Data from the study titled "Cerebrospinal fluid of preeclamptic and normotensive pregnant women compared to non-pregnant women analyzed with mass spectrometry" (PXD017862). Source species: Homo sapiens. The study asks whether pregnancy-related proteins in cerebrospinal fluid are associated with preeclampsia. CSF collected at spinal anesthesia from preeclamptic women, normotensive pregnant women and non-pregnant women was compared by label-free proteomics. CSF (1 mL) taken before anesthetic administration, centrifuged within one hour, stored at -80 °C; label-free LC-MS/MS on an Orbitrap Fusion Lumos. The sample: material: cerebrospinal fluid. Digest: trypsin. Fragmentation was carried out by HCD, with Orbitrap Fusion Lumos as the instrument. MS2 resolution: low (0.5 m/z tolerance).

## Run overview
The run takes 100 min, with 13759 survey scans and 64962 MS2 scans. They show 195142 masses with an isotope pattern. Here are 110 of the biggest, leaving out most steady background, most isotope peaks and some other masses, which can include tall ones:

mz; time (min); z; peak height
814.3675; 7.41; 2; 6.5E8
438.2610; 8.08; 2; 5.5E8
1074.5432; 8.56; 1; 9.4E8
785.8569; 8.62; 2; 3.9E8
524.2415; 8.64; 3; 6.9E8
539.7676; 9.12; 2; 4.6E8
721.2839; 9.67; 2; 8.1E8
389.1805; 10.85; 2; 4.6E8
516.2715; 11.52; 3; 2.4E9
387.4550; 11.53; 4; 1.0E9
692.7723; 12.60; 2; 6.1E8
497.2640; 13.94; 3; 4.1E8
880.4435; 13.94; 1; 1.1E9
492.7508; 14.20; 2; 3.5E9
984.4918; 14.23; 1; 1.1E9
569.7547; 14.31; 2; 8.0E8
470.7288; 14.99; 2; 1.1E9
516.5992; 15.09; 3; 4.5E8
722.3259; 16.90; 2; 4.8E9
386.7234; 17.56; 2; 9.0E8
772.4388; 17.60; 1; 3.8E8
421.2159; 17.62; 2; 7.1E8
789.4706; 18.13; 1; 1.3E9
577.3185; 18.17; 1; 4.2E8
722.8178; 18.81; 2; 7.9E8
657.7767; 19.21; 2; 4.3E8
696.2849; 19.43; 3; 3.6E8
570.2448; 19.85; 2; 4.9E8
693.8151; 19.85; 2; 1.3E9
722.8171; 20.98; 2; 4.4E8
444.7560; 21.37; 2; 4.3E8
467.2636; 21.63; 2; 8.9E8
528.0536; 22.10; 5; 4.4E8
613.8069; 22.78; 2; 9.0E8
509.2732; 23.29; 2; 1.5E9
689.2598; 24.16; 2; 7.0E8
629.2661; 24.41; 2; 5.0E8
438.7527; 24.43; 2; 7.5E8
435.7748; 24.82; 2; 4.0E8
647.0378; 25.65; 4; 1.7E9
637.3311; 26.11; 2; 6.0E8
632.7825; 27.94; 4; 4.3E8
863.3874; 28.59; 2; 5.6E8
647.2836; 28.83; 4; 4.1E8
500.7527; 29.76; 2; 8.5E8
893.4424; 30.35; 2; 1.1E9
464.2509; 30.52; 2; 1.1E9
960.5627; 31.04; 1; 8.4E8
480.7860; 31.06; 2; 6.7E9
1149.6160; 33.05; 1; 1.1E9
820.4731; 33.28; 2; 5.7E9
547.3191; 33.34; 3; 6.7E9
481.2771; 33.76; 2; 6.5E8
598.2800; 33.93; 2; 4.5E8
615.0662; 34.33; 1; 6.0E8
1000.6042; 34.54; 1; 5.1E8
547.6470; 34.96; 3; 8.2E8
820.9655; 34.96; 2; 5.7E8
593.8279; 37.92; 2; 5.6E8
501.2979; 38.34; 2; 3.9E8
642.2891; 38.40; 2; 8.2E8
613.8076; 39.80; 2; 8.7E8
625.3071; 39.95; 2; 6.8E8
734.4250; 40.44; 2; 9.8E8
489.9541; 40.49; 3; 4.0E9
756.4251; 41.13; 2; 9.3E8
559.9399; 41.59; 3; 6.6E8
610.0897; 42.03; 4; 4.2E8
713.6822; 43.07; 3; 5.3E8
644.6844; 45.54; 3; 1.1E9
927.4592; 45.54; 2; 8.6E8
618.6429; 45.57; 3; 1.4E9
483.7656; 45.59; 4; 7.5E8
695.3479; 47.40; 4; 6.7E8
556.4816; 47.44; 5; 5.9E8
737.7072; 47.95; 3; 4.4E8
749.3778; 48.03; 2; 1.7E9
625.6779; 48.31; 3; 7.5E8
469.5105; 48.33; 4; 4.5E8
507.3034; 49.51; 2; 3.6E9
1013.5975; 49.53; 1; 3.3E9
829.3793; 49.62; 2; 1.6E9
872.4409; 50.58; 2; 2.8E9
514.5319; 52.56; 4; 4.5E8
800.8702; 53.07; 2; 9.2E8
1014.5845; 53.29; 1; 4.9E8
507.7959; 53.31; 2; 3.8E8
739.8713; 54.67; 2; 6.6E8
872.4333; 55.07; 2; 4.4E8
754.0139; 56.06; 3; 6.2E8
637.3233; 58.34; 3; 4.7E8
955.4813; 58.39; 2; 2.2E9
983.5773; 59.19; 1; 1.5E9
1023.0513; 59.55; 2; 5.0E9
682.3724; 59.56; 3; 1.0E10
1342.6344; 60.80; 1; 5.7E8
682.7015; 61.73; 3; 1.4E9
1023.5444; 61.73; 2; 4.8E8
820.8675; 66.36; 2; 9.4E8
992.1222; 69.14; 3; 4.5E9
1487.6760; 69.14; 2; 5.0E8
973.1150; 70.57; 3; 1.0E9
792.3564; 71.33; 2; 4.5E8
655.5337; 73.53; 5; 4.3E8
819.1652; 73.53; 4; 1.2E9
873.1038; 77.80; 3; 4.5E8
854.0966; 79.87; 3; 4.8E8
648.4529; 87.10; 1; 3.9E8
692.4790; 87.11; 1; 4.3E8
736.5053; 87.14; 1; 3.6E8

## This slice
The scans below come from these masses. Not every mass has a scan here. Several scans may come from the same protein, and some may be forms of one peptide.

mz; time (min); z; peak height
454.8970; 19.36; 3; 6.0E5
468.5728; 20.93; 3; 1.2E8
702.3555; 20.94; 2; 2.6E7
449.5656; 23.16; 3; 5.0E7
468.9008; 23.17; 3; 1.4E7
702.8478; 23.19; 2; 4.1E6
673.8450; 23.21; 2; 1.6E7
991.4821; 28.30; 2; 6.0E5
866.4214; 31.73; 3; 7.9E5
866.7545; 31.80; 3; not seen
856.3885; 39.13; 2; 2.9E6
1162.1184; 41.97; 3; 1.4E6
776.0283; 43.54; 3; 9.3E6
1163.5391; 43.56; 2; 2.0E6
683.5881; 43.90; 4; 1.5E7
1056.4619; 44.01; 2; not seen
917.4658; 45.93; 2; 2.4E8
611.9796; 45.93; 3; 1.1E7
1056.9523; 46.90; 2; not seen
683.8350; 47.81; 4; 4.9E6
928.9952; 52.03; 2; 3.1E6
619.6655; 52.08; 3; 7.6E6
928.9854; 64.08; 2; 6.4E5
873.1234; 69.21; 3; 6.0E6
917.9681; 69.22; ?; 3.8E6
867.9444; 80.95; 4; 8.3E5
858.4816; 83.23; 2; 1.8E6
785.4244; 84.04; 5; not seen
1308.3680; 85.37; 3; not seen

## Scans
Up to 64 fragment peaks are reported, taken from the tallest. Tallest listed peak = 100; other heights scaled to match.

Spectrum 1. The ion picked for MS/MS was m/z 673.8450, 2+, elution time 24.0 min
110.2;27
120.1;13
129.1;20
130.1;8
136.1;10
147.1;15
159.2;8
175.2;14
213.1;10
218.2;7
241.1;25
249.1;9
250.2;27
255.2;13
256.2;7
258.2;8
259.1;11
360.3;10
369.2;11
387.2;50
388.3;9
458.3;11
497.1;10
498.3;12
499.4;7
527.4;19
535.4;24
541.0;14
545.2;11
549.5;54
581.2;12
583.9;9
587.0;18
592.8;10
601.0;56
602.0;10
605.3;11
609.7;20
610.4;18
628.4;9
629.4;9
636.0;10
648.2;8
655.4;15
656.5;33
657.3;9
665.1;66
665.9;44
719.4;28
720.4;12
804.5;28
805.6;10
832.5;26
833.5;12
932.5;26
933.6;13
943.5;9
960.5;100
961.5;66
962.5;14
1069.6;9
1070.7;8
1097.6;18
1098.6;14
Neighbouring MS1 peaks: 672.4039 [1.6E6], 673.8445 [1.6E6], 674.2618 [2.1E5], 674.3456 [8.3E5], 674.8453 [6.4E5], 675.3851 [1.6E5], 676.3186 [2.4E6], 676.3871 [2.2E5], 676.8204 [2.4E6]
Plausible peptides:
* RLGMFNIQHCK, very strong
Source protein: Alpha-1-antitrypsin (SERPINA1, P01009)
Ions assigned:
mz,ion
147.1,y1+
250.2,y2+
387.2,y3+
628.4,y5+
458.3,b4+
605.3,b5+
719.4,b6+
360.3,b6++
832.5,b7+
960.5,b8+
1097.6,b9+
549.5,b9++
601.0,b10++
369.2,y3-H2O+
498.3,y4-NH3+
943.5,b8-NH3+
804.5,a7+
932.5,a8+
1069.6,a9+
129.1,a1+ or y1-H2O+
665.1,prec-H2O++
110.2,H immonium
120.1,F immonium
388.3,y3+ isotope
720.4,b6+ isotope
833.5,b7+ isotope
961.5,b8+ isotope
1098.6,b9+ isotope

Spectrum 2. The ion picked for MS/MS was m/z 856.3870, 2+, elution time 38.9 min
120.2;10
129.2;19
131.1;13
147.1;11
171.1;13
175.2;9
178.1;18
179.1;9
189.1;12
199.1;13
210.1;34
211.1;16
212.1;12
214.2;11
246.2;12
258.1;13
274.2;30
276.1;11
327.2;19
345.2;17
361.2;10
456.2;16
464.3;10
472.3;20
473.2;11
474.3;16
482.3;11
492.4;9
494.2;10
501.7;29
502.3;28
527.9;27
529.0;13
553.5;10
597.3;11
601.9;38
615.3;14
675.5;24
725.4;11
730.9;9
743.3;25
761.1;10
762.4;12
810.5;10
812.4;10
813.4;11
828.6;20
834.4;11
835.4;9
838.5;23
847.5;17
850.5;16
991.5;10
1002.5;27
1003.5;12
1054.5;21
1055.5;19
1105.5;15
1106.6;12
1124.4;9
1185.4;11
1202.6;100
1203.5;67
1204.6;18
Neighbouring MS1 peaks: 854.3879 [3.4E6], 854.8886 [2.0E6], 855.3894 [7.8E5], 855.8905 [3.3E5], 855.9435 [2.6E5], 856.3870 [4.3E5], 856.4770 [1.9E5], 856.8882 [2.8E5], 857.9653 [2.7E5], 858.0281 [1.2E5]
Plausible peptides:
* STSSFPCPAGHFNGFR, very strong
Source protein: Galectin-3-binding protein (LGALS3BP, Q08380)
Ions assigned:
mz,ion
175.2,y1+
834.4,y7+
1002.5,y9+
1105.5,y10+
553.5,y10++
1202.6,y11+
601.9,y11++
675.5,y12++
762.4,y14++
189.1,b2+
276.1,b3+
361.2,y3-H2O+
171.1,b2-H2O+
258.1,b3-H2O+
345.2,b4-H2O+
1054.5,b11-H2O+
482.3,a5+
847.5,prec-H2O++
120.2,F immonium
1003.5,y9+ isotope
1106.6,y10+ isotope
1203.5,y11+ isotope

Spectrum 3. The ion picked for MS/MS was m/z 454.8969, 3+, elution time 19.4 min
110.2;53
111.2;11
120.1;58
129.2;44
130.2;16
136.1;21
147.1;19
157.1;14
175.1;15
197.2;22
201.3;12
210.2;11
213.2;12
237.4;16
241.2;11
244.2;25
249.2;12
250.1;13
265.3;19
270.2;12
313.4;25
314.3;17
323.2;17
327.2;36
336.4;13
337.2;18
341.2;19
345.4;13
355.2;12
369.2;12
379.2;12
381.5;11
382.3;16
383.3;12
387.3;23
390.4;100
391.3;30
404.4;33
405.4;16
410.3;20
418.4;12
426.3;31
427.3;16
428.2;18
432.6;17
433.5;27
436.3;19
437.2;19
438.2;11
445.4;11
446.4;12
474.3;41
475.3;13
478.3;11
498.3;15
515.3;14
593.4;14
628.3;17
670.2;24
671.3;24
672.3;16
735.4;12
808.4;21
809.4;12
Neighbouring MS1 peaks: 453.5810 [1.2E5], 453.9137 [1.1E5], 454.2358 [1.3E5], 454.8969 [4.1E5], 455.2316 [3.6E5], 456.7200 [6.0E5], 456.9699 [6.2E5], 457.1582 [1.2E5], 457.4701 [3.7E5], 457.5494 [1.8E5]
Relative to scan 1, the neutral mass is about 15.99 Da heavier. Shared peaks include that scan's y1+, y2+, y3+ and y5+. Shifted by that mass: scan 1's b4+ to 474.3, b6+ to 735.4.
Plausible peptides:
* RLGM(ox)FNIQHCK, very strong
Source protein: Alpha-1-antitrypsin (SERPINA1, P01009)
Ions assigned:
mz,ion
147.1,y1+
250.1,y2+
387.3,y3+
515.3,y4+
628.3,y5+
445.4,y7++
270.2,b2+
327.2,b3+
474.3,b4+
735.4,b6+
369.2,y3-H2O+
498.3,y4-NH3+
129.2,a1+ or y1-H2O+
110.2,H immonium
120.1,F immonium
475.3,b4+ isotope

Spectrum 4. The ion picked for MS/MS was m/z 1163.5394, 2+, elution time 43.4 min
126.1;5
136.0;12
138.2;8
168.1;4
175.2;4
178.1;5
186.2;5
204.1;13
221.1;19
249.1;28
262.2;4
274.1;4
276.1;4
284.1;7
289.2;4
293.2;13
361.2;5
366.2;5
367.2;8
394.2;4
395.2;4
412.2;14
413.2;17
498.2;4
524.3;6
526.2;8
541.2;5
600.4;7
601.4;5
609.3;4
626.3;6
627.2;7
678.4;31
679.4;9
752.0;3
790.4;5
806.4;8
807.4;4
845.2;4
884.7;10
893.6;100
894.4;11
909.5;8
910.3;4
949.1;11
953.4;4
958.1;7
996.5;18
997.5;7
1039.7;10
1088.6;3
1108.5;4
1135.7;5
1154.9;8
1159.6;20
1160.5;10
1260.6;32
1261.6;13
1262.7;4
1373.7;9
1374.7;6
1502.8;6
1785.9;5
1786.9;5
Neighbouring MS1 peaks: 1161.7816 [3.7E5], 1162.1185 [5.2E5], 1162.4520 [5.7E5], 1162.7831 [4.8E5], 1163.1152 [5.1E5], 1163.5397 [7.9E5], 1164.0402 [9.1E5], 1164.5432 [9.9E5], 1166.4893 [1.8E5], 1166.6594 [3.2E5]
Plausible peptides:
* TFYEPGEEITYSCKPGYVSR, very strong
Source protein: Beta-2-glycoprotein 1 (APOH, P02749)
Ions assigned:
mz,ion
175.2,y1+
262.2,y2+
361.2,y3+
524.3,y4+
678.4,y6+
909.5,y8+
996.5,y9+
1159.6,y10+
1260.6,y11+
1373.7,y12+
1502.8,y13+
752.0,y13++
845.2,y15++
893.6,y16++
958.1,y17++
1039.7,y18++
249.1,b2+
412.2,b3+
541.2,b4+
953.4,b8+
884.7,y16-H2O++
949.1,y17-H2O++
394.2,b3-H2O+
221.1,a2+
1154.9,prec-H2O++
136.0,Y immonium
679.4,y6+ isotope
910.3,y8+ isotope
997.5,y9+ isotope
1160.5,y10+ isotope
1261.6,y11+ isotope
1374.7,y12+ isotope

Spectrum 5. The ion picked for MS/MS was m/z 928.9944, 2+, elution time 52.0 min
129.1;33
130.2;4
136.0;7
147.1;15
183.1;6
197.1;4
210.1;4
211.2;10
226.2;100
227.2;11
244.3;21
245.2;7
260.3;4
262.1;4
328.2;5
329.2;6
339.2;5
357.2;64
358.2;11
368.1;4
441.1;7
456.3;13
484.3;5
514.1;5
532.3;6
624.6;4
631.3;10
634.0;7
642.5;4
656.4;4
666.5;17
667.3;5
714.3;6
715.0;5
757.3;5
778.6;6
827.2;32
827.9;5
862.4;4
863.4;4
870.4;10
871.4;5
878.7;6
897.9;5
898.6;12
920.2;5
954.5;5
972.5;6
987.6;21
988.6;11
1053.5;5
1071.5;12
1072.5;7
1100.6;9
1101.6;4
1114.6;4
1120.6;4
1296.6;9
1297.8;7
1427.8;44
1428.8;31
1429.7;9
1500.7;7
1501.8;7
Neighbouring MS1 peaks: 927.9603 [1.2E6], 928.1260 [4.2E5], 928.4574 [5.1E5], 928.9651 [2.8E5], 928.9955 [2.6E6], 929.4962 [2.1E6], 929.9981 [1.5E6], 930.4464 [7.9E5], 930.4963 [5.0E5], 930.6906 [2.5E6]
Plausible peptides:
* TCPKPDDLPFSTVVPLK, very strong
Source protein: Beta-2-glycoprotein 1 (APOH, P02749)
Ions assigned:
mz,ion
147.1,y1+
260.3,y2+
357.2,y3+
456.3,y4+
656.4,y6+
987.6,y9+
1100.6,y10+
1427.8,y13+
714.3,y13++
778.6,y14++
827.2,y15++
757.3,b7+
870.4,b8+
1114.6,b10+
1500.7,b14+
129.1,y1-H2O+
339.2,y3-H2O+
920.2,prec-H2O++
358.2,y3+ isotope
871.4,b8+ isotope
988.6,y9+ isotope
1101.6,y10+ isotope
1428.8,y13+ isotope
1501.8,b14+ isotope

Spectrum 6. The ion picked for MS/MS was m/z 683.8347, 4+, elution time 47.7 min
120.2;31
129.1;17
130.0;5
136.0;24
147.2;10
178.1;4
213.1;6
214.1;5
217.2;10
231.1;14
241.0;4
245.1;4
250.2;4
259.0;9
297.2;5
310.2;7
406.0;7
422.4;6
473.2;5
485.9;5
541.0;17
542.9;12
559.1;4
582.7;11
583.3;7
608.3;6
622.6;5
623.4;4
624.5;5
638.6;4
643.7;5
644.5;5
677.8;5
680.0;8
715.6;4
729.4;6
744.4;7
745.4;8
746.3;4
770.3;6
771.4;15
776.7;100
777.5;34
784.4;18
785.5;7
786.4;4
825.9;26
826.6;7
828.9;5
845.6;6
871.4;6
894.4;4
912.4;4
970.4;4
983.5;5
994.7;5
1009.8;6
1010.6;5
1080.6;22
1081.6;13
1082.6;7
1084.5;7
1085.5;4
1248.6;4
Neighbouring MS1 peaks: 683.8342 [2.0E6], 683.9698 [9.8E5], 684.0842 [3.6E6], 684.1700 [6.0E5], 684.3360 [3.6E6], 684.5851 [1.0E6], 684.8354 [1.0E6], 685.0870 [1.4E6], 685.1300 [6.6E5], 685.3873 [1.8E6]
Plausible peptides:
* C(cam)PFPSRPDNGFVN(deam)YPAKPTLYYK, weak
* C(cam)PFPSRPDN(deam)GFVNYPAKPTLYYK, very weak
The doubt is over which residue is modified.
Source protein: Beta-2-glycoprotein 1 (APOH, P02749)
Ions assigned, assuming the first:
mz,ion
147.2,y1+
310.2,y2+
784.4,y6+
983.5,y8+
1080.6,y9+
541.0,y9++
680.0,y11++
729.4,y12++
994.7,y17++
776.7,y20+++
825.9,y21+++
129.1,y1-H2O+
745.4,b6+ or b13++
120.2,F immonium
136.0,Y immonium
785.5,y6+ isotope
1081.6,y9+ isotope

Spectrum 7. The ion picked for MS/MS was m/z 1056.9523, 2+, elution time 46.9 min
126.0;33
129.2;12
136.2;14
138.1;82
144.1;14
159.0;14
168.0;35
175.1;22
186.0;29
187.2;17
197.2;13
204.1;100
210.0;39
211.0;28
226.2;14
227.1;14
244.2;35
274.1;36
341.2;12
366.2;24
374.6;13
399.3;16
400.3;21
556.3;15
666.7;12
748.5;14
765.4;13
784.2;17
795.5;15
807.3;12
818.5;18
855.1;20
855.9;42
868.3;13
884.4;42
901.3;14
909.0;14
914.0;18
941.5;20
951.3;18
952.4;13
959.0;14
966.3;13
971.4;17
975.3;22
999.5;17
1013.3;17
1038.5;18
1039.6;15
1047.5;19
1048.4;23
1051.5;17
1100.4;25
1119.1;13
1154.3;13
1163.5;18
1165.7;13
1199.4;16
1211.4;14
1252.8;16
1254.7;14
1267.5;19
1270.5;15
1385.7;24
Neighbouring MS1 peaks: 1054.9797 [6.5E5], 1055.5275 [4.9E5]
Plausible peptides: not identified

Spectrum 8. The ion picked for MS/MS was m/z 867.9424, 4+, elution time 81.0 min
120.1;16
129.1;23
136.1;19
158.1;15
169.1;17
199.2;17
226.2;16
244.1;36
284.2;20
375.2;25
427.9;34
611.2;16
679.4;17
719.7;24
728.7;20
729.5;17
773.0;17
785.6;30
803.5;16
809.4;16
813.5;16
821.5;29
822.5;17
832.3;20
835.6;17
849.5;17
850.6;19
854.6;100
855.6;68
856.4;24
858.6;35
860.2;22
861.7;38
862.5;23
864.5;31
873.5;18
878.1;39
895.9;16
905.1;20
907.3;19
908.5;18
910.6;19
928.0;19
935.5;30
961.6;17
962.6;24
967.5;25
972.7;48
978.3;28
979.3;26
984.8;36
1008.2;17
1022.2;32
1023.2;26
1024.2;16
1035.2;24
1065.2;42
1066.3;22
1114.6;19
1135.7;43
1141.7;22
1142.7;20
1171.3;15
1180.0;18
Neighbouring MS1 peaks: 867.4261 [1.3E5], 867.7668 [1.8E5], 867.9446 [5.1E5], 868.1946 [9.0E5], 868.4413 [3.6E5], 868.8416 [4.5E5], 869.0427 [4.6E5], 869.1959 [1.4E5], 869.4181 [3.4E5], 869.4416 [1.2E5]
Plausible peptides:
* NAPTPQEFREGEDAVIVC(cam)DVVSSLPPTIIWK as its M+1 isotope, weak
* N(deam)APTPQEFREGEDAVIVC(cam)DVVSSLPPTIIWK, very weak
* NAPTPQ(deam)EFREGEDAVIVC(cam)DVVSSLPPTIIWK, very weak
Source protein: Neural cell adhesion molecule 1 (NCAM1, P13591), if the peptide is right
Ions assigned, assuming the first:
mz,ion
854.6,y7+
427.9,y7++
967.5,y8+
1141.7,y10+
861.7,y23+++
821.5,b15++
878.1,b16++
1065.2,b19++
1114.6,b20++
129.1,y1-H2O+
169.1,b2-NH3+
158.1,a2+
120.1,F immonium
855.6,y7+ isotope
1142.7,y10+ isotope

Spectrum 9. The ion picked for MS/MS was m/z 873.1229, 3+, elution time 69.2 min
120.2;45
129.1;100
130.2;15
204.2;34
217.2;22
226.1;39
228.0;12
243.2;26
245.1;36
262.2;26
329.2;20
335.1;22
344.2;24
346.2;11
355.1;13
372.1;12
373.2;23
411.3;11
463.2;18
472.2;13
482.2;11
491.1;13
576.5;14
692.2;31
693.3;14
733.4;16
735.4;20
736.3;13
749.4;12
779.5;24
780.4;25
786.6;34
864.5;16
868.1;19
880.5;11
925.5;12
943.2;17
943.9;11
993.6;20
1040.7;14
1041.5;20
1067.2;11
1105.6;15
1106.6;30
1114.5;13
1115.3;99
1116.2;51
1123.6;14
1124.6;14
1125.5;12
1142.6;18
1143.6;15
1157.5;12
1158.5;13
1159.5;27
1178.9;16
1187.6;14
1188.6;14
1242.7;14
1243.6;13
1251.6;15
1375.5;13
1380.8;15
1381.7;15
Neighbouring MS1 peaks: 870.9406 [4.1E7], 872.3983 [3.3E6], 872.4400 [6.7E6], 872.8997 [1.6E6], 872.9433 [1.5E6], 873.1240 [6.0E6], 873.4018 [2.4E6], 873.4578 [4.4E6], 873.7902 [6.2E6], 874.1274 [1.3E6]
Plausible peptides:
* FNKPFVFLMIEQN(deam)TKSPLFMGK, moderate
* FNKPFVFLMIEQ(deam)NTKSPLFMGK, very weak
The doubt is over which residue is modified.
Source protein: Alpha-1-antitrypsin (SERPINA1, P01009)
Ions assigned, assuming the first:
mz,ion
204.2,y2+
335.1,y3+
482.2,y4+
692.2,y6+
779.5,y7+
1123.6,y10+
1251.6,y11+
1380.8,y12+
943.2,y16++
1114.5,y19++
1178.9,y20++
262.2,b2+
733.4,b6+
880.5,b7+
993.6,b8+
1124.6,b9+
1142.6,b19++
129.1,y1-H2O+
245.1,b2-NH3+
373.2,b3-NH3+
1105.6,y10-H2O+ or y19-H2O++
1106.6,b9-H2O+ or y10-NH3+
120.2,F immonium
693.3,y6+ isotope
1125.5,b9+ isotope
1381.7,y12+ isotope

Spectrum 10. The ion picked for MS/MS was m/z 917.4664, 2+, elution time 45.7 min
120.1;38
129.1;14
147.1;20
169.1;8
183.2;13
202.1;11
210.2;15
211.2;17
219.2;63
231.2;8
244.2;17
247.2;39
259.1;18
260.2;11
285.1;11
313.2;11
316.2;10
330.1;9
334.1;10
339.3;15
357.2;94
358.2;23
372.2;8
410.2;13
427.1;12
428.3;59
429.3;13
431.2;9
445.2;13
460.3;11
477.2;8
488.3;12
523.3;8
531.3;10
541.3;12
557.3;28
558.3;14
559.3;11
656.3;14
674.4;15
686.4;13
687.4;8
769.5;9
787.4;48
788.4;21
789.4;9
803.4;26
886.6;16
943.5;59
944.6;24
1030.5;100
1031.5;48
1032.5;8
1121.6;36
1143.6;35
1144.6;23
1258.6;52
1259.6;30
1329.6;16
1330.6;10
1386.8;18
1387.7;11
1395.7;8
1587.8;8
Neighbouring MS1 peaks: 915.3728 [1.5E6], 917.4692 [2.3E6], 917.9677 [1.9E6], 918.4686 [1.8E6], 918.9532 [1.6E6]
Plausible peptides:
* VFSNGADLSGVTEEAPLK, very strong
Source protein: Alpha-1-antitrypsin (SERPINA1, P01009)
Ions assigned:
mz,ion
147.1,y1+
260.2,y2+
357.2,y3+
428.3,y4+
557.3,y5+
686.4,y6+
787.4,y7+
886.6,y8+
943.5,y9+
1030.5,y10+
1143.6,y11+
1258.6,y12+
1329.6,y13+
1386.8,y14+
1587.8,y16+
247.2,b2+
334.1,b3+
129.1,y1-H2O+
339.3,y3-H2O+
410.2,y4-H2O+
769.5,y7-H2O+
656.3,y13-H2O++
316.2,b3-H2O+
431.2,b4-NH3+
488.3,b5-NH3+
674.4,b7-NH3+
219.2,a2+
477.2,a5+
120.1,F immonium
358.2,y3+ isotope
429.3,y4+ isotope
788.4,y7+ isotope
944.6,y9+ isotope
1031.5,y10+ isotope
1144.6,y11+ isotope
1330.6,y13+ isotope
1387.7,y14+ isotope

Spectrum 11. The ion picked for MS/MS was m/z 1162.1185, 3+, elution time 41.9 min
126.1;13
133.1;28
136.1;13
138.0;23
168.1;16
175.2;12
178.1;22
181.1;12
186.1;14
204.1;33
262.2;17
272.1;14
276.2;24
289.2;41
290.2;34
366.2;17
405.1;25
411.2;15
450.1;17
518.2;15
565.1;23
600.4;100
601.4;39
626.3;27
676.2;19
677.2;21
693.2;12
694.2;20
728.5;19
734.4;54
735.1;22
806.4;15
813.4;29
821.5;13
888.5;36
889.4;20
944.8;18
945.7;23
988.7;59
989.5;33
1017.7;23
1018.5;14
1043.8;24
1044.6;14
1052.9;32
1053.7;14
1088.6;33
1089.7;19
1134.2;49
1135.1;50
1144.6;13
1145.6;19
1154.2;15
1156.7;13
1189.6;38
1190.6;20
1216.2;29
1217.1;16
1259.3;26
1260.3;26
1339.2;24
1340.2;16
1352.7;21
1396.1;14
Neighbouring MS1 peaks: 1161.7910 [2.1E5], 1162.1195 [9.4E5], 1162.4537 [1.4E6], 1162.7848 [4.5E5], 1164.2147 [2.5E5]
Plausible peptides:
* C(cam)QC(cam)DELC(cam)SYYQ(deam)SC(cam)C(cam)TDYTAEC(cam)KPQVTR as its M+1 isotope, strong
Source protein: Vitronectin (VTN, P04004)
Ions assigned:
mz,ion
175.2,y1+
276.2,y2+
600.4,y5+
728.5,y6+
888.5,y7+
1088.6,y9+
1189.6,y10+
1352.7,y11+
734.4,y12++
944.8,y15++
988.7,y16++
1052.9,y17++
1134.2,y18++
1216.2,y19++
1396.1,y22++
289.2,b2+
693.2,b5+
806.4,b6+
272.1,b2-NH3+
133.1,a1+
136.1,Y immonium
601.4,y5+ isotope
889.4,y7+ isotope
1089.7,y9+ isotope
1190.6,y10+ isotope

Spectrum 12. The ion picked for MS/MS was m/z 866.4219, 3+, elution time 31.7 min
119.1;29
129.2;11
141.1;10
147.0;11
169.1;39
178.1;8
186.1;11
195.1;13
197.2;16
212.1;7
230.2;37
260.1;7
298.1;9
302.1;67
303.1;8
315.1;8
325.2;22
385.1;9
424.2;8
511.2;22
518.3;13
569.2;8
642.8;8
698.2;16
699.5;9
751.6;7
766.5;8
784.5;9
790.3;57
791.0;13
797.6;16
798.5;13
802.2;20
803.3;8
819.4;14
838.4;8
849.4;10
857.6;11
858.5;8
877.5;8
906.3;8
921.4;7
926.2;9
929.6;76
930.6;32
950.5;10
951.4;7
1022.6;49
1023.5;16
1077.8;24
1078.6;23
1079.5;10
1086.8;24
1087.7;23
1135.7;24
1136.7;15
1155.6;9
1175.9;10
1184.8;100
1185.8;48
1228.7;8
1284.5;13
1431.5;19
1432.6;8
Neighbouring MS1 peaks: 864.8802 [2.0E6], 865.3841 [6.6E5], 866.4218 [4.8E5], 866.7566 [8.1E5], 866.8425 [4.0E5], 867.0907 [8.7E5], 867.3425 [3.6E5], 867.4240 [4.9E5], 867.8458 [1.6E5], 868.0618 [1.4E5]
Plausible peptides:
* TQPVQGEPSAPKLEGQMGEDGNSIK, very strong
Source protein: Neural cell adhesion molecule 1 (NCAM1, P13591)
Ions assigned:
mz,ion
147.0,y1+
260.1,y2+
518.3,y5+
819.4,y8+
950.5,y9+
1078.6,y10+
1135.7,y11+
802.2,y15++
929.6,y18++
1022.6,y20++
1086.8,y21++
1184.8,y23++
790.3,y23+++
230.2,b2+
129.2,y1-H2O+
212.1,b2-H2O+
906.3,b9-H2O+
751.6,b15-H2O++
951.4,y9+ isotope
1079.5,y10+ isotope
1136.7,y11+ isotope

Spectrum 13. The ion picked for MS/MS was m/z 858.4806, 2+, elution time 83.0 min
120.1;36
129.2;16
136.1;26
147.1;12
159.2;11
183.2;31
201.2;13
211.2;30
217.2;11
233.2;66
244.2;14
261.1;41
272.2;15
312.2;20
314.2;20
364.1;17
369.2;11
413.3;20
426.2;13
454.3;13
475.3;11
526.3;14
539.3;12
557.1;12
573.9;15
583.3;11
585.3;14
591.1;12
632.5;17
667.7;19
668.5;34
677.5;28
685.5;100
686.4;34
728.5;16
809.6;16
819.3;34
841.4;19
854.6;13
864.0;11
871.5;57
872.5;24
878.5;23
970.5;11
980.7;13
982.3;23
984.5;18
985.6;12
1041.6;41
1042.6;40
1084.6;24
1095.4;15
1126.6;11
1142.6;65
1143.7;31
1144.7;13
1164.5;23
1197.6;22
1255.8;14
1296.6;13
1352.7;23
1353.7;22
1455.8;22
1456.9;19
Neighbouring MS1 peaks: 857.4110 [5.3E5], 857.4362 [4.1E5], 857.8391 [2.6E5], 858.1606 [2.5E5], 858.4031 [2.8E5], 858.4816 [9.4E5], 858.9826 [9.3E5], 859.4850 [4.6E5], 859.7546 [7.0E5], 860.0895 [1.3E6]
Plausible peptides:
* FICPLTGLWPINTLK, very strong
Source protein: Beta-2-glycoprotein 1 (APOH, P02749)
Ions assigned:
mz,ion
147.1,y1+
475.3,y4+
685.5,y6+
871.5,y7+
984.5,y8+
1041.6,y9+
1142.6,y10+
1255.8,y11+
1352.7,y12+
1455.8,y13+
728.5,y13++
261.1,b2+
364.1,b3+
129.2,y1-H2O+
233.2,a2+
159.2,W immonium
686.4,y6+ isotope
872.5,y7+ isotope
985.6,y8+ isotope
1143.7,y10+ isotope
1353.7,y12+ isotope
1456.9,y13+ isotope

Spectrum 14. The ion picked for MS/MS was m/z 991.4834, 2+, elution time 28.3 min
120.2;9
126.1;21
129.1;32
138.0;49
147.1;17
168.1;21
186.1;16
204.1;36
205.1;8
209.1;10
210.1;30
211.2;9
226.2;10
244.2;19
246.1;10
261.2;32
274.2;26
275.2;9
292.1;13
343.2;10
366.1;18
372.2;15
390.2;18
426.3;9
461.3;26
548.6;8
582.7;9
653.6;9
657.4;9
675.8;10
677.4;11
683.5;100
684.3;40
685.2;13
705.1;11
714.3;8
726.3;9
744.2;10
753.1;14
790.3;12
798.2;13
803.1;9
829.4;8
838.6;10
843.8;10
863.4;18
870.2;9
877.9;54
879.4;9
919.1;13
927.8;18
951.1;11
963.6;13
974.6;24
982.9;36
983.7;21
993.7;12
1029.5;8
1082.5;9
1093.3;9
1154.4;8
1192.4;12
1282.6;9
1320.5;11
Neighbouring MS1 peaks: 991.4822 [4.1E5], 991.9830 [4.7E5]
Plausible peptides:
* KVDKNDEAEYICIAENK, very strong
Source protein: Neural cell adhesion molecule 1 (NCAM1, P13591)
Ions assigned:
mz,ion
147.1,y1+
261.2,y2+
390.2,y3+
461.3,y4+
677.4,y6+
790.3,y7+
1082.5,y9+
1282.6,y11+
877.9,y15++
927.8,y16++
343.2,b3+
829.4,b7+
1029.5,b9+
1192.4,b10+
129.1,y1-H2O+
244.2,y2-NH3+
372.2,y3-H2O+
210.1,b2-H2O+
683.5,b6-NH3+
982.9,prec-H2O++
684.3,b6-NH3+ isotope

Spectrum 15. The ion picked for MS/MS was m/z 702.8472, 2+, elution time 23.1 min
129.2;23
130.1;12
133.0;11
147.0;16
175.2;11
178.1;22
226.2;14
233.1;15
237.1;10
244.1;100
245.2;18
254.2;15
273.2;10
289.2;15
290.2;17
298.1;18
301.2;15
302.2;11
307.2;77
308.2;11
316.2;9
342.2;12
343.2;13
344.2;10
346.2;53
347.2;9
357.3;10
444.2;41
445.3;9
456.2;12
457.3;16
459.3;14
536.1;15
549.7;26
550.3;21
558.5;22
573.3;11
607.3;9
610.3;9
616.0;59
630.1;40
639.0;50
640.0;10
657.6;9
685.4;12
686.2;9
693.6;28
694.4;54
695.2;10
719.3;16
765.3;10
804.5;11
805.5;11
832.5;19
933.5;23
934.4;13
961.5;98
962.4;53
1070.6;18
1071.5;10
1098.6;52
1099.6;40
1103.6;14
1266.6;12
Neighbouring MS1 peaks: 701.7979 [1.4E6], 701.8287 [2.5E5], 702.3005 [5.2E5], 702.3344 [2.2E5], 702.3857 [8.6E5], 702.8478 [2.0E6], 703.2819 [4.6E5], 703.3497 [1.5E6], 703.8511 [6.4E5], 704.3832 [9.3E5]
Against scan 1, the neutral mass is about 58.00 Da heavier. The peaks in common include that scan's b6+, b7+ and y1+. Moved by the same mass, divided by the ion's charge: that scan's b10++ to 630.1.
Plausible peptides:
* RLGMFNIQ(deam)HC(cam)K, very strong
Source protein: Alpha-1-antitrypsin (SERPINA1, P01009)
Ions assigned:
mz,ion
147.0,y1+
307.2,y2+
444.2,y3+
573.3,y4+
719.3,b6+
832.5,b7+
961.5,b8+
1098.6,b9+
630.1,b10++
289.2,y2-H2O+
290.2,y2-NH3+
129.2,a1+
1070.6,a9+
445.3,y3+ isotope
962.4,b8+ isotope
1099.6,b9+ isotope

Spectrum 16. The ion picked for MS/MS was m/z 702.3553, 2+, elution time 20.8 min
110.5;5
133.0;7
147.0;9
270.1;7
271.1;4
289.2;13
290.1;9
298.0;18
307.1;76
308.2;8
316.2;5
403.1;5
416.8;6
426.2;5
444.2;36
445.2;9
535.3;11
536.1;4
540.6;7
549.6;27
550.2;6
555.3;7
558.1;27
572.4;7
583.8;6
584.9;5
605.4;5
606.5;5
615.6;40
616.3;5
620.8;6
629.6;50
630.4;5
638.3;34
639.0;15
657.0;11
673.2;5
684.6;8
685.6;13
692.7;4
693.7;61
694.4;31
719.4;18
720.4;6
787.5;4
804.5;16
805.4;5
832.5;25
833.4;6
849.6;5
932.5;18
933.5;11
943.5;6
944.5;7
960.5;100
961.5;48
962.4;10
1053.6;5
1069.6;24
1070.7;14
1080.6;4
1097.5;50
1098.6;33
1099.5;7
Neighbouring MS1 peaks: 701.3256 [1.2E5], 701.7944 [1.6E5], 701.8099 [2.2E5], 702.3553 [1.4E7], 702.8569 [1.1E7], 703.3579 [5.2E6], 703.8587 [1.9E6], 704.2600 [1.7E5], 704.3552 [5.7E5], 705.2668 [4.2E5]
Against scan 1, this peptide measures about 57.02 Da heavier. The peaks in common include scan 1's b5+, b6+, b7+, b8+, b9+, b9++ and y1+. Moved by the same mass, divided by the ion's charge: that scan's b10++ to 629.6, y2+ to 307.1, y3+ to 444.2, y5+ to 685.6.
Plausible peptides:
* RLGMFNIQHC(cam)K, very strong
Source protein: Alpha-1-antitrypsin (SERPINA1, P01009)
Ions assigned:
mz,ion
147.0,y1+
307.1,y2+
444.2,y3+
572.4,y4+
685.6,y5+
270.1,b2+
605.4,b5+
719.4,b6+
832.5,b7+
960.5,b8+
1097.5,b9+
549.6,b9++
629.6,b10++
289.2,y2-H2O+
426.2,y3-H2O+
555.3,y4-NH3+
943.5,b8-NH3+
1080.6,b9-NH3+
804.5,a7+
932.5,a8+
1069.6,a9+
693.7,prec-H2O++
445.2,y3+ isotope
720.4,b6+ isotope
833.4,b7+ isotope
961.5,b8+ isotope
1098.6,b9+ isotope

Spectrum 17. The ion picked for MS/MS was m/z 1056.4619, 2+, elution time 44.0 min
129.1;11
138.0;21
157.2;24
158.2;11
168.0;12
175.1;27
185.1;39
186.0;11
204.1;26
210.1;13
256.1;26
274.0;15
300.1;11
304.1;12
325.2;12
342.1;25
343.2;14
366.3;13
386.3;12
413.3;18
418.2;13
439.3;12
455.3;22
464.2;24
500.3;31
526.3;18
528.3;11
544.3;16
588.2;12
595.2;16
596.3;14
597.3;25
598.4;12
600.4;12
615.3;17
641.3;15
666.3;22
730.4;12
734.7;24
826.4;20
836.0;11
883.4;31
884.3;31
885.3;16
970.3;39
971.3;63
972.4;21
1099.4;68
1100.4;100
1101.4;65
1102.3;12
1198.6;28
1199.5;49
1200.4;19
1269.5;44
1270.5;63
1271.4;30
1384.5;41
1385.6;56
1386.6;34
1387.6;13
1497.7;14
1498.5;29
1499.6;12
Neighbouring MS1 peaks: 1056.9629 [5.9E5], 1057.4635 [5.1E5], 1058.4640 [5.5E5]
Plausible peptides:
* ALASGGSALDAVESGC(cam)AMC(cam)ER, very strong
Source protein: N(4)-(beta-N-acetylglucosaminyl)-L-asparaginase (AGA, P20933)
Ions assigned:
mz,ion
175.1,y1+
304.1,y2+
464.2,y3+
595.2,y4+
666.3,y5+
883.4,y7+
970.3,y8+
1099.4,y9+
1198.6,y10+
1269.5,y11+
1384.5,y12+
1497.7,y13+
185.1,b2+
256.1,b3+
343.2,b4+
544.3,b7+
615.3,b8+
325.2,b4-H2O+
439.3,b6-H2O+
526.3,b7-H2O+
597.3,b8-H2O+
157.2,a2+ or y1-H2O+
598.4,b8-H2O+ isotope

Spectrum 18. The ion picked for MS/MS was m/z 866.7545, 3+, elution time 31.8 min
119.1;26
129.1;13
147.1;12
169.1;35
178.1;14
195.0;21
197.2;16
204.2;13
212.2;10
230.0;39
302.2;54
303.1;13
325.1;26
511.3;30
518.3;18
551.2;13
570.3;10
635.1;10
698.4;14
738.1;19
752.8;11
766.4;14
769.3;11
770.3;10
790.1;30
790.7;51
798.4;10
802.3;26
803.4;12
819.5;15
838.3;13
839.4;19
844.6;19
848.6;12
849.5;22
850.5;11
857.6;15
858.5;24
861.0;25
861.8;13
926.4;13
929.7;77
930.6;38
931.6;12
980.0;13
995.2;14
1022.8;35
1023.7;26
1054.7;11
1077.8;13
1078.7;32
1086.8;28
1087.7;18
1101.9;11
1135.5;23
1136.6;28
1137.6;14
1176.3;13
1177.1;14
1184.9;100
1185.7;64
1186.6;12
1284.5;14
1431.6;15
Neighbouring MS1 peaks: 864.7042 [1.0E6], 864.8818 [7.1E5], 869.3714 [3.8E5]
Plausible peptides:
* TQPVQGEPSAPKLEGQMGEDGNSIK as its M+1 isotope, moderate
Source protein: Neural cell adhesion molecule 1 (NCAM1, P13591), if the peptide is right
Ions assigned:
mz,ion
147.1,y1+
518.3,y5+
1078.7,y10+
1135.5,y11+
929.7,y18++
1022.8,y20++
1086.8,y21++
1184.9,y23++
790.1,y23+++
230.0,b2+
129.1,y1-H2O+
802.3,y8-NH3+ or y15++
819.5,y8+ or b8-H2O+

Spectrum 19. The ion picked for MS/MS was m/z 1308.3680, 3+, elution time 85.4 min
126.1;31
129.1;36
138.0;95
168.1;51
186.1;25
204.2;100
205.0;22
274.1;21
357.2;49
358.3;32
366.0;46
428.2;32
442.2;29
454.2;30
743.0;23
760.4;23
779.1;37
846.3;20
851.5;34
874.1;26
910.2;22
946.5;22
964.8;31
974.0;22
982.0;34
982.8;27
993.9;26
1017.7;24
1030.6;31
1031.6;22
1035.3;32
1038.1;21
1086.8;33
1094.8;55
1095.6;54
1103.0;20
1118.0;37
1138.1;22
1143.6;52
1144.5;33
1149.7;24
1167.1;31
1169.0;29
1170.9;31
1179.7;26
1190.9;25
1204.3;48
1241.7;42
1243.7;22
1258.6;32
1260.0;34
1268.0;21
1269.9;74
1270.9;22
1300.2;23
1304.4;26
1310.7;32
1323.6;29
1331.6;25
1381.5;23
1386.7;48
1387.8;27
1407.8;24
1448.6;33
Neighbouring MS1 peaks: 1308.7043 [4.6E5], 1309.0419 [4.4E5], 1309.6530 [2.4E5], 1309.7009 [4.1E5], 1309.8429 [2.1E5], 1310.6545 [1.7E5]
Relative to scan 10, this peptide measures about 2089.16 Da heavier. Shared peaks include that scan's y3+, y4+, y10+, y11+, y12+ and y14+.
Plausible peptides:
* LSITGTYDLKSVLGQLGITKVFSN(deam)GADLSGVTEEAPLK, strong
Source protein: Alpha-1-antitrypsin (SERPINA1, P01009)
Ions assigned:
mz,ion
357.2,y3+
428.2,y4+
1030.6,y10+
1143.6,y11+
1258.6,y12+
1386.7,y14+
982.0,y19++
1323.6,y26++
1204.3,y35+++
851.5,b8+
1179.7,b11+
874.1,b17++
1094.8,b21++
779.1,b22+++
129.1,y1-H2O+
454.2,b5-H2O+
946.5,b9-H2O+
1118.0,y22++ or y32+++
1031.6,y10+ isotope
1144.5,y11+ isotope
1387.8,y14+ isotope

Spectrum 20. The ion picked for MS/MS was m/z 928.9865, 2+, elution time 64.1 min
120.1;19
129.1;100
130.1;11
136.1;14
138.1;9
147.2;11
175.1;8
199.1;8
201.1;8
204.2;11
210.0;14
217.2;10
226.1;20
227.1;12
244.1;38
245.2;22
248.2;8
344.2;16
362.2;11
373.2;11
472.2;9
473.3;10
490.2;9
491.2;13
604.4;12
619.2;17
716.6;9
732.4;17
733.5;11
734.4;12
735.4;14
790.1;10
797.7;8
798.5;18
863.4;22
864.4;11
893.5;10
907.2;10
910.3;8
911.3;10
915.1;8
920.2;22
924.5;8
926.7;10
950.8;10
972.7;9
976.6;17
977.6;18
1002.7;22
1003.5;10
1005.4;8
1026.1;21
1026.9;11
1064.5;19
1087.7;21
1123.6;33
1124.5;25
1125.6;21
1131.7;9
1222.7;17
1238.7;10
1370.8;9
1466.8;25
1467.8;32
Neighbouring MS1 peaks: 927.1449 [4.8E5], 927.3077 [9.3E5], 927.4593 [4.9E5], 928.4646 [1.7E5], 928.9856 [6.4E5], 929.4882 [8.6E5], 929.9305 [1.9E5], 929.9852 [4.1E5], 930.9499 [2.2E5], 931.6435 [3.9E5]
Plausible peptides:
* FN(deam)KPFVFLMIEQNTK, moderate
Source protein: Alpha-1-antitrypsin (SERPINA1, P01009), if the peptide is right
Ions assigned:
mz,ion
147.2,y1+
248.2,y2+
362.2,y3+
490.2,y4+
619.2,y5+
732.4,y6+
863.4,y7+
976.6,y8+
1123.6,y9+
1222.7,y10+
1466.8,y12+
734.4,b6+
1238.7,b10+
129.1,y1-H2O+
344.2,y3-H2O+
472.2,y4-H2O+
473.3,y4-NH3+
373.2,b3-H2O+
977.6,b8-NH3+
1467.8,a12+
920.2,prec-H2O++
1124.5,y9+ isotope

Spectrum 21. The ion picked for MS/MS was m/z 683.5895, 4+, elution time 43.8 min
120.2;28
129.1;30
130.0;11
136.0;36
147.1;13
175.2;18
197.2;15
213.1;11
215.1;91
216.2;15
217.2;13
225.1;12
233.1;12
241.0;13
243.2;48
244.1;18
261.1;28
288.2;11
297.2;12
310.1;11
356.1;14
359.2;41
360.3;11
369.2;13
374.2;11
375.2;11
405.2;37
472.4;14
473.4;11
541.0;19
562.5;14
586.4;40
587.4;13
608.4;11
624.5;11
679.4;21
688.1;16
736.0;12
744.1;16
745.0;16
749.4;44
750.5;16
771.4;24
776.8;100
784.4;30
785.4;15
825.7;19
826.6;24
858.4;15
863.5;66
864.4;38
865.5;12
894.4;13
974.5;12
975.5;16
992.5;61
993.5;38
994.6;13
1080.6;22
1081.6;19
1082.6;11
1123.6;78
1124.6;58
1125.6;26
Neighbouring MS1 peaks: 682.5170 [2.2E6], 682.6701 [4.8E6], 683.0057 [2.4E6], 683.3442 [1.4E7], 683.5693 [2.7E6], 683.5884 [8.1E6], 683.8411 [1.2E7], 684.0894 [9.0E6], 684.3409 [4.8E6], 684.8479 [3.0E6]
Plausible peptides:
* C(cam)PFPSRPDNGFVNYPAKPTLYYK, very strong
Source protein: Beta-2-glycoprotein 1 (APOH, P02749)
Ions assigned:
mz,ion
147.1,y1+
310.1,y2+
586.4,y4+
784.4,y6+
1080.6,y9+
541.0,y9++
776.8,y20+++
405.2,b3+
688.1,b12++
826.6,b14++
974.5,b17++
129.1,y1-H2O+
736.0,b13-H2O++
120.2,F immonium
136.0,Y immonium
587.4,y4+ isotope
785.4,y6+ isotope
1081.6,y9+ isotope

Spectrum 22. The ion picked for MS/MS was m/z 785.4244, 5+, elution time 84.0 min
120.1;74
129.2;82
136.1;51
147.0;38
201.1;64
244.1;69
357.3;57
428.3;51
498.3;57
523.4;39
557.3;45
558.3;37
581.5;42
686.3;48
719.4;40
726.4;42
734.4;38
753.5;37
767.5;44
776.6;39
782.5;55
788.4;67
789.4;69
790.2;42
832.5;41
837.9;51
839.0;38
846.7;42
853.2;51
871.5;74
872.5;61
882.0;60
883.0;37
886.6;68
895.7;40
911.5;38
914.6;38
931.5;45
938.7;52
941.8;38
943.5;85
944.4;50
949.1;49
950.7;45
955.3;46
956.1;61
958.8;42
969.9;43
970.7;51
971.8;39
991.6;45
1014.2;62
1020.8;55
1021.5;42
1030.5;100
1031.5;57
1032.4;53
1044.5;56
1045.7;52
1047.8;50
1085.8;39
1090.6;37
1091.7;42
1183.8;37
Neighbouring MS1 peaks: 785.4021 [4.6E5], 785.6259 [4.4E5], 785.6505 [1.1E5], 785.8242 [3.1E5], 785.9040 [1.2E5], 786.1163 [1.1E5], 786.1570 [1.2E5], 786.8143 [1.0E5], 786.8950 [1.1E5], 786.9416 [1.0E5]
Plausible peptides:
* LSITGTYDLKSVLGQLGITKVFSN(deam)GADLSGVTEEAPLK, weak
* LSITGTYDLKSVLGQ(deam)LGITKVFSNGADLSGVTEEAPLK, very weak
The doubt is over which residue is modified.
Source protein: Alpha-1-antitrypsin (SERPINA1, P01009), if the peptide is right
Ions assigned, assuming the first:
mz,ion
147.0,y1+
357.3,y3+
428.3,y4+
557.3,y5+
686.3,y6+
886.6,y8+
943.5,y9+
1030.5,y10+
201.1,b2+
129.2,y1-H2O+
120.1,F immonium
136.1,Y immonium
944.4,y9+ isotope
1031.5,y10+ isotope

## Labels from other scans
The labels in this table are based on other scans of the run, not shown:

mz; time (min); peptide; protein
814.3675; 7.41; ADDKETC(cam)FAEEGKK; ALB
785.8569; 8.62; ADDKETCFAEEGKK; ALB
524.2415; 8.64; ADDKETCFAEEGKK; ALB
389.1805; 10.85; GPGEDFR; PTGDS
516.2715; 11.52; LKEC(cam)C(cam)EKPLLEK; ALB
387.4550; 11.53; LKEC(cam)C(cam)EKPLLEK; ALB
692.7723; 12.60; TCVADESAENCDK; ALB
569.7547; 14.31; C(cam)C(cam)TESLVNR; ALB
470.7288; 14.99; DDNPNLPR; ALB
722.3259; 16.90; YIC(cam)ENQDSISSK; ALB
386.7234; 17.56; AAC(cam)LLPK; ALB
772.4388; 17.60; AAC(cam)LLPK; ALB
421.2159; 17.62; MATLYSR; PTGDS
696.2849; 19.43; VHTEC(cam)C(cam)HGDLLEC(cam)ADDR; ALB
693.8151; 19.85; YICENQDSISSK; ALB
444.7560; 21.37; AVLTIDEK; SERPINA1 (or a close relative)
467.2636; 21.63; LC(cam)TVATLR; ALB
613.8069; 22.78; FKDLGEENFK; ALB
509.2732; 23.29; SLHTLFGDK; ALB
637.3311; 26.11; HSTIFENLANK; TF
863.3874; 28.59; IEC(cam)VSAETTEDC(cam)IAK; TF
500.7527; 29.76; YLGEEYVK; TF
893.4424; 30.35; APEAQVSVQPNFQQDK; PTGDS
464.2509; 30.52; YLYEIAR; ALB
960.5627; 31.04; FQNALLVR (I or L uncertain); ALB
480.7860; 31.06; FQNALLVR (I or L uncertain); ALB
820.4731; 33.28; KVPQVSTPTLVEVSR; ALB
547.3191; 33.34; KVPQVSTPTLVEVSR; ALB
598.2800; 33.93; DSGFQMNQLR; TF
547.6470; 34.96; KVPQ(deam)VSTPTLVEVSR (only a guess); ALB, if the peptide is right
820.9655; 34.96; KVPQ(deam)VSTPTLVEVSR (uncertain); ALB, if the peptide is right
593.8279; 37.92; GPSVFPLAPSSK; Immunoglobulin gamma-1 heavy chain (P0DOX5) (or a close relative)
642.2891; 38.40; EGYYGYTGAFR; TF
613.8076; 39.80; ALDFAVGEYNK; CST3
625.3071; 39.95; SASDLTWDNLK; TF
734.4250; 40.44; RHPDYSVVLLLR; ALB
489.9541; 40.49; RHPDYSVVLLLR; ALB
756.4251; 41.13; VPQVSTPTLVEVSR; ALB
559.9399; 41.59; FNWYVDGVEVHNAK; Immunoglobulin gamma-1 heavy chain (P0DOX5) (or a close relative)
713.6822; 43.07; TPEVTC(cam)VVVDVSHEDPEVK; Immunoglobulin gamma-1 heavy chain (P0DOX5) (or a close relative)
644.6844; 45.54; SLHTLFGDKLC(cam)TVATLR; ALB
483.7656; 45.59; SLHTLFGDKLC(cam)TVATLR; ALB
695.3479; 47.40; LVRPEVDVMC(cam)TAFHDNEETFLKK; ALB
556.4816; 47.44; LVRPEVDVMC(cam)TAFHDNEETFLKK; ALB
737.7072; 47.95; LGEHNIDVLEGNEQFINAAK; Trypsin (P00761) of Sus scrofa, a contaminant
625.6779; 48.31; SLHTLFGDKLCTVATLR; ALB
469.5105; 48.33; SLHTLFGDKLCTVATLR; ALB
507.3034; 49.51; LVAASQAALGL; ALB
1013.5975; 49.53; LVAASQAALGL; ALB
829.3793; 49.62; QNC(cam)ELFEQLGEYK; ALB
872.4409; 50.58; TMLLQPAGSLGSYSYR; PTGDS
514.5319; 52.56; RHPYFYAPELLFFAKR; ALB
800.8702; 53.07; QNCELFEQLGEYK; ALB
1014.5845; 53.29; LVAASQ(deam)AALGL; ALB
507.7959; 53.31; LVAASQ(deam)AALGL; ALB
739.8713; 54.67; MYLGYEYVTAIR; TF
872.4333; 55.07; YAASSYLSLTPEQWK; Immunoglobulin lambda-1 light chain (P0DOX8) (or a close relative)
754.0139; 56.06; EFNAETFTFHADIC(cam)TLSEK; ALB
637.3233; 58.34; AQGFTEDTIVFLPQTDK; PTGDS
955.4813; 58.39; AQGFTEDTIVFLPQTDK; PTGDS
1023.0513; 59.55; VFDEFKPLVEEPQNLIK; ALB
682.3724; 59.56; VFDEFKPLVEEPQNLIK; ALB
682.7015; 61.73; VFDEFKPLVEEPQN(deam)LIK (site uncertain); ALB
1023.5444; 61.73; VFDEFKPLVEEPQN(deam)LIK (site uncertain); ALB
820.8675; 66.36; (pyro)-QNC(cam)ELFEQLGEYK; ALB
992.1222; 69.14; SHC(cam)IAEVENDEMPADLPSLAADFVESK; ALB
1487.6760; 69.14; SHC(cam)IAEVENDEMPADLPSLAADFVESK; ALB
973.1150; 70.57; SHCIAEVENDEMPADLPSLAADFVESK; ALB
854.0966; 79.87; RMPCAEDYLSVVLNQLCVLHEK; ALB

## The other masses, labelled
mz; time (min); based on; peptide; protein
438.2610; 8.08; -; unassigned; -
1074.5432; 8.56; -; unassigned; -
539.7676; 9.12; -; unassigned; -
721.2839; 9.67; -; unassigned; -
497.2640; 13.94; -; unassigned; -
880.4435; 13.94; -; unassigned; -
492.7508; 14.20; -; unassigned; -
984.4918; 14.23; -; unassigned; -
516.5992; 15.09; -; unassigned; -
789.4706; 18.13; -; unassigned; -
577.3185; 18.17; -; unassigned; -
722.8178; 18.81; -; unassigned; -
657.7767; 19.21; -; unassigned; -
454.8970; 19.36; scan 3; RLGM(ox)FNIQHCK; SERPINA1
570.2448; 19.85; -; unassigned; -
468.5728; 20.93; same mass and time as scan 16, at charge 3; RLGMFNIQHC(cam)K; SERPINA1
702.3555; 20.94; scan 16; RLGMFNIQHC(cam)K; SERPINA1
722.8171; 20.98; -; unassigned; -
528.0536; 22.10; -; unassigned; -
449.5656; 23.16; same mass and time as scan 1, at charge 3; RLGMFNIQHCK; SERPINA1
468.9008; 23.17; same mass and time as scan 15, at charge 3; RLGMFNIQ(deam)HC(cam)K; SERPINA1
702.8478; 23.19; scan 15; RLGMFNIQ(deam)HC(cam)K; SERPINA1
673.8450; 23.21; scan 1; RLGMFNIQHCK; SERPINA1
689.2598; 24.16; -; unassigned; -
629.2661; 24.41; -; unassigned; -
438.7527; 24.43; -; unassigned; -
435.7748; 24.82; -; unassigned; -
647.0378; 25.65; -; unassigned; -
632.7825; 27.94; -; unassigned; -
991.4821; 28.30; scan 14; KVDKNDEAEYICIAENK; NCAM1
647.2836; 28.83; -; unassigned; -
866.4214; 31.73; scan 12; TQPVQGEPSAPKLEGQMGEDGNSIK; NCAM1
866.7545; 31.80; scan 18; TQPVQGEPSAPKLEGQMGEDGNSIK as its M+1 isotope (uncertain); NCAM1, if the peptide is right
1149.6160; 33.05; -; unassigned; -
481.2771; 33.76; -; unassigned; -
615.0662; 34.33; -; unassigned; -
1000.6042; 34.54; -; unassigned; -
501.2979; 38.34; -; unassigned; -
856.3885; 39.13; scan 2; STSSFPCPAGHFNGFR; LGALS3BP
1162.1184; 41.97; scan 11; C(cam)QC(cam)DELC(cam)SYYQ(deam)SC(cam)C(cam)TDYTAEC(cam)KPQVTR as its M+1 isotope; VTN
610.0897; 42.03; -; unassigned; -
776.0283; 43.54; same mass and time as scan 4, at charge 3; TFYEPGEEITYSCKPGYVSR; APOH
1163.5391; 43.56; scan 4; TFYEPGEEITYSCKPGYVSR; APOH
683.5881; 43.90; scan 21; C(cam)PFPSRPDNGFVNYPAKPTLYYK; APOH
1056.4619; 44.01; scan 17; ALASGGSALDAVESGC(cam)AMC(cam)ER; AGA
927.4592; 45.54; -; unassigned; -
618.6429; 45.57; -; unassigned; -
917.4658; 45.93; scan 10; VFSNGADLSGVTEEAPLK; SERPINA1
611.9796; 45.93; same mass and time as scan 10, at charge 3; VFSNGADLSGVTEEAPLK; SERPINA1
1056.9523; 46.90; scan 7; unassigned; -
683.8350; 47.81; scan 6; C(cam)PFPSRPDNGFVN(deam)YPAKPTLYYK (site uncertain); APOH
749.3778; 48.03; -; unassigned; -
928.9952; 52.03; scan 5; TCPKPDDLPFSTVVPLK; APOH
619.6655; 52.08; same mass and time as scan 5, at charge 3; TCPKPDDLPFSTVVPLK; APOH
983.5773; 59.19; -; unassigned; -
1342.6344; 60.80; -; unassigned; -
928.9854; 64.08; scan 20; FN(deam)KPFVFLMIEQNTK (uncertain); SERPINA1, if the peptide is right
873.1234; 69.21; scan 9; FNKPFVFLMIEQN(deam)TKSPLFMGK (site uncertain); SERPINA1
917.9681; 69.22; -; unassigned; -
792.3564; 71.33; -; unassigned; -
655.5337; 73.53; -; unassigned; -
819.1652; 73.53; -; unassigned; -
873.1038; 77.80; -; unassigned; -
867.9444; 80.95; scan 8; NAPTPQEFREGEDAVIVC(cam)DVVSSLPPTIIWK as its M+1 isotope (uncertain); NCAM1, if the peptide is right
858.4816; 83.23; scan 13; FICPLTGLWPINTLK; APOH
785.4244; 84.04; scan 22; LSITGTYDLKSVLGQLGITKVFSN(deam)GADLSGVTEEAPLK (only a guess); SERPINA1, if the peptide is right
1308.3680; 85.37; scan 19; LSITGTYDLKSVLGQLGITKVFSN(deam)GADLSGVTEEAPLK; SERPINA1
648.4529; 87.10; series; likely a PEG-type polymer or detergent, one of a series with steps of C2H4O; -
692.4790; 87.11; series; likely a PEG-type polymer or detergent, one of a series with steps of C2H4O; -
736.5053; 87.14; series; likely a PEG-type polymer or detergent, one of a series with steps of C2H4O; -

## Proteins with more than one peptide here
- Scans 1, 3, 9, 10, 15, 16 and 19: 4 peptides of Alpha-1-antitrypsin (SERPINA1, P01009). These scans cover residues 247-257, 315-352 and 390-411 of its 418 residues. Scans 20 and 22 may belong here too.
- Scans 4, 5, 6, 13 and 21: 4 peptides of Beta-2-glycoprotein 1 (APOH, P02749). These scans cover residues 22-58, 64-78 and 205-227 of its 345 residues.
- Scans 12 and 14: 2 peptides of Neural cell adhesion molecule 1 (NCAM1, P13591). These scans cover residues 276-292 and 605-629 of its 858 residues. Scans 8 and 18 may belong here too.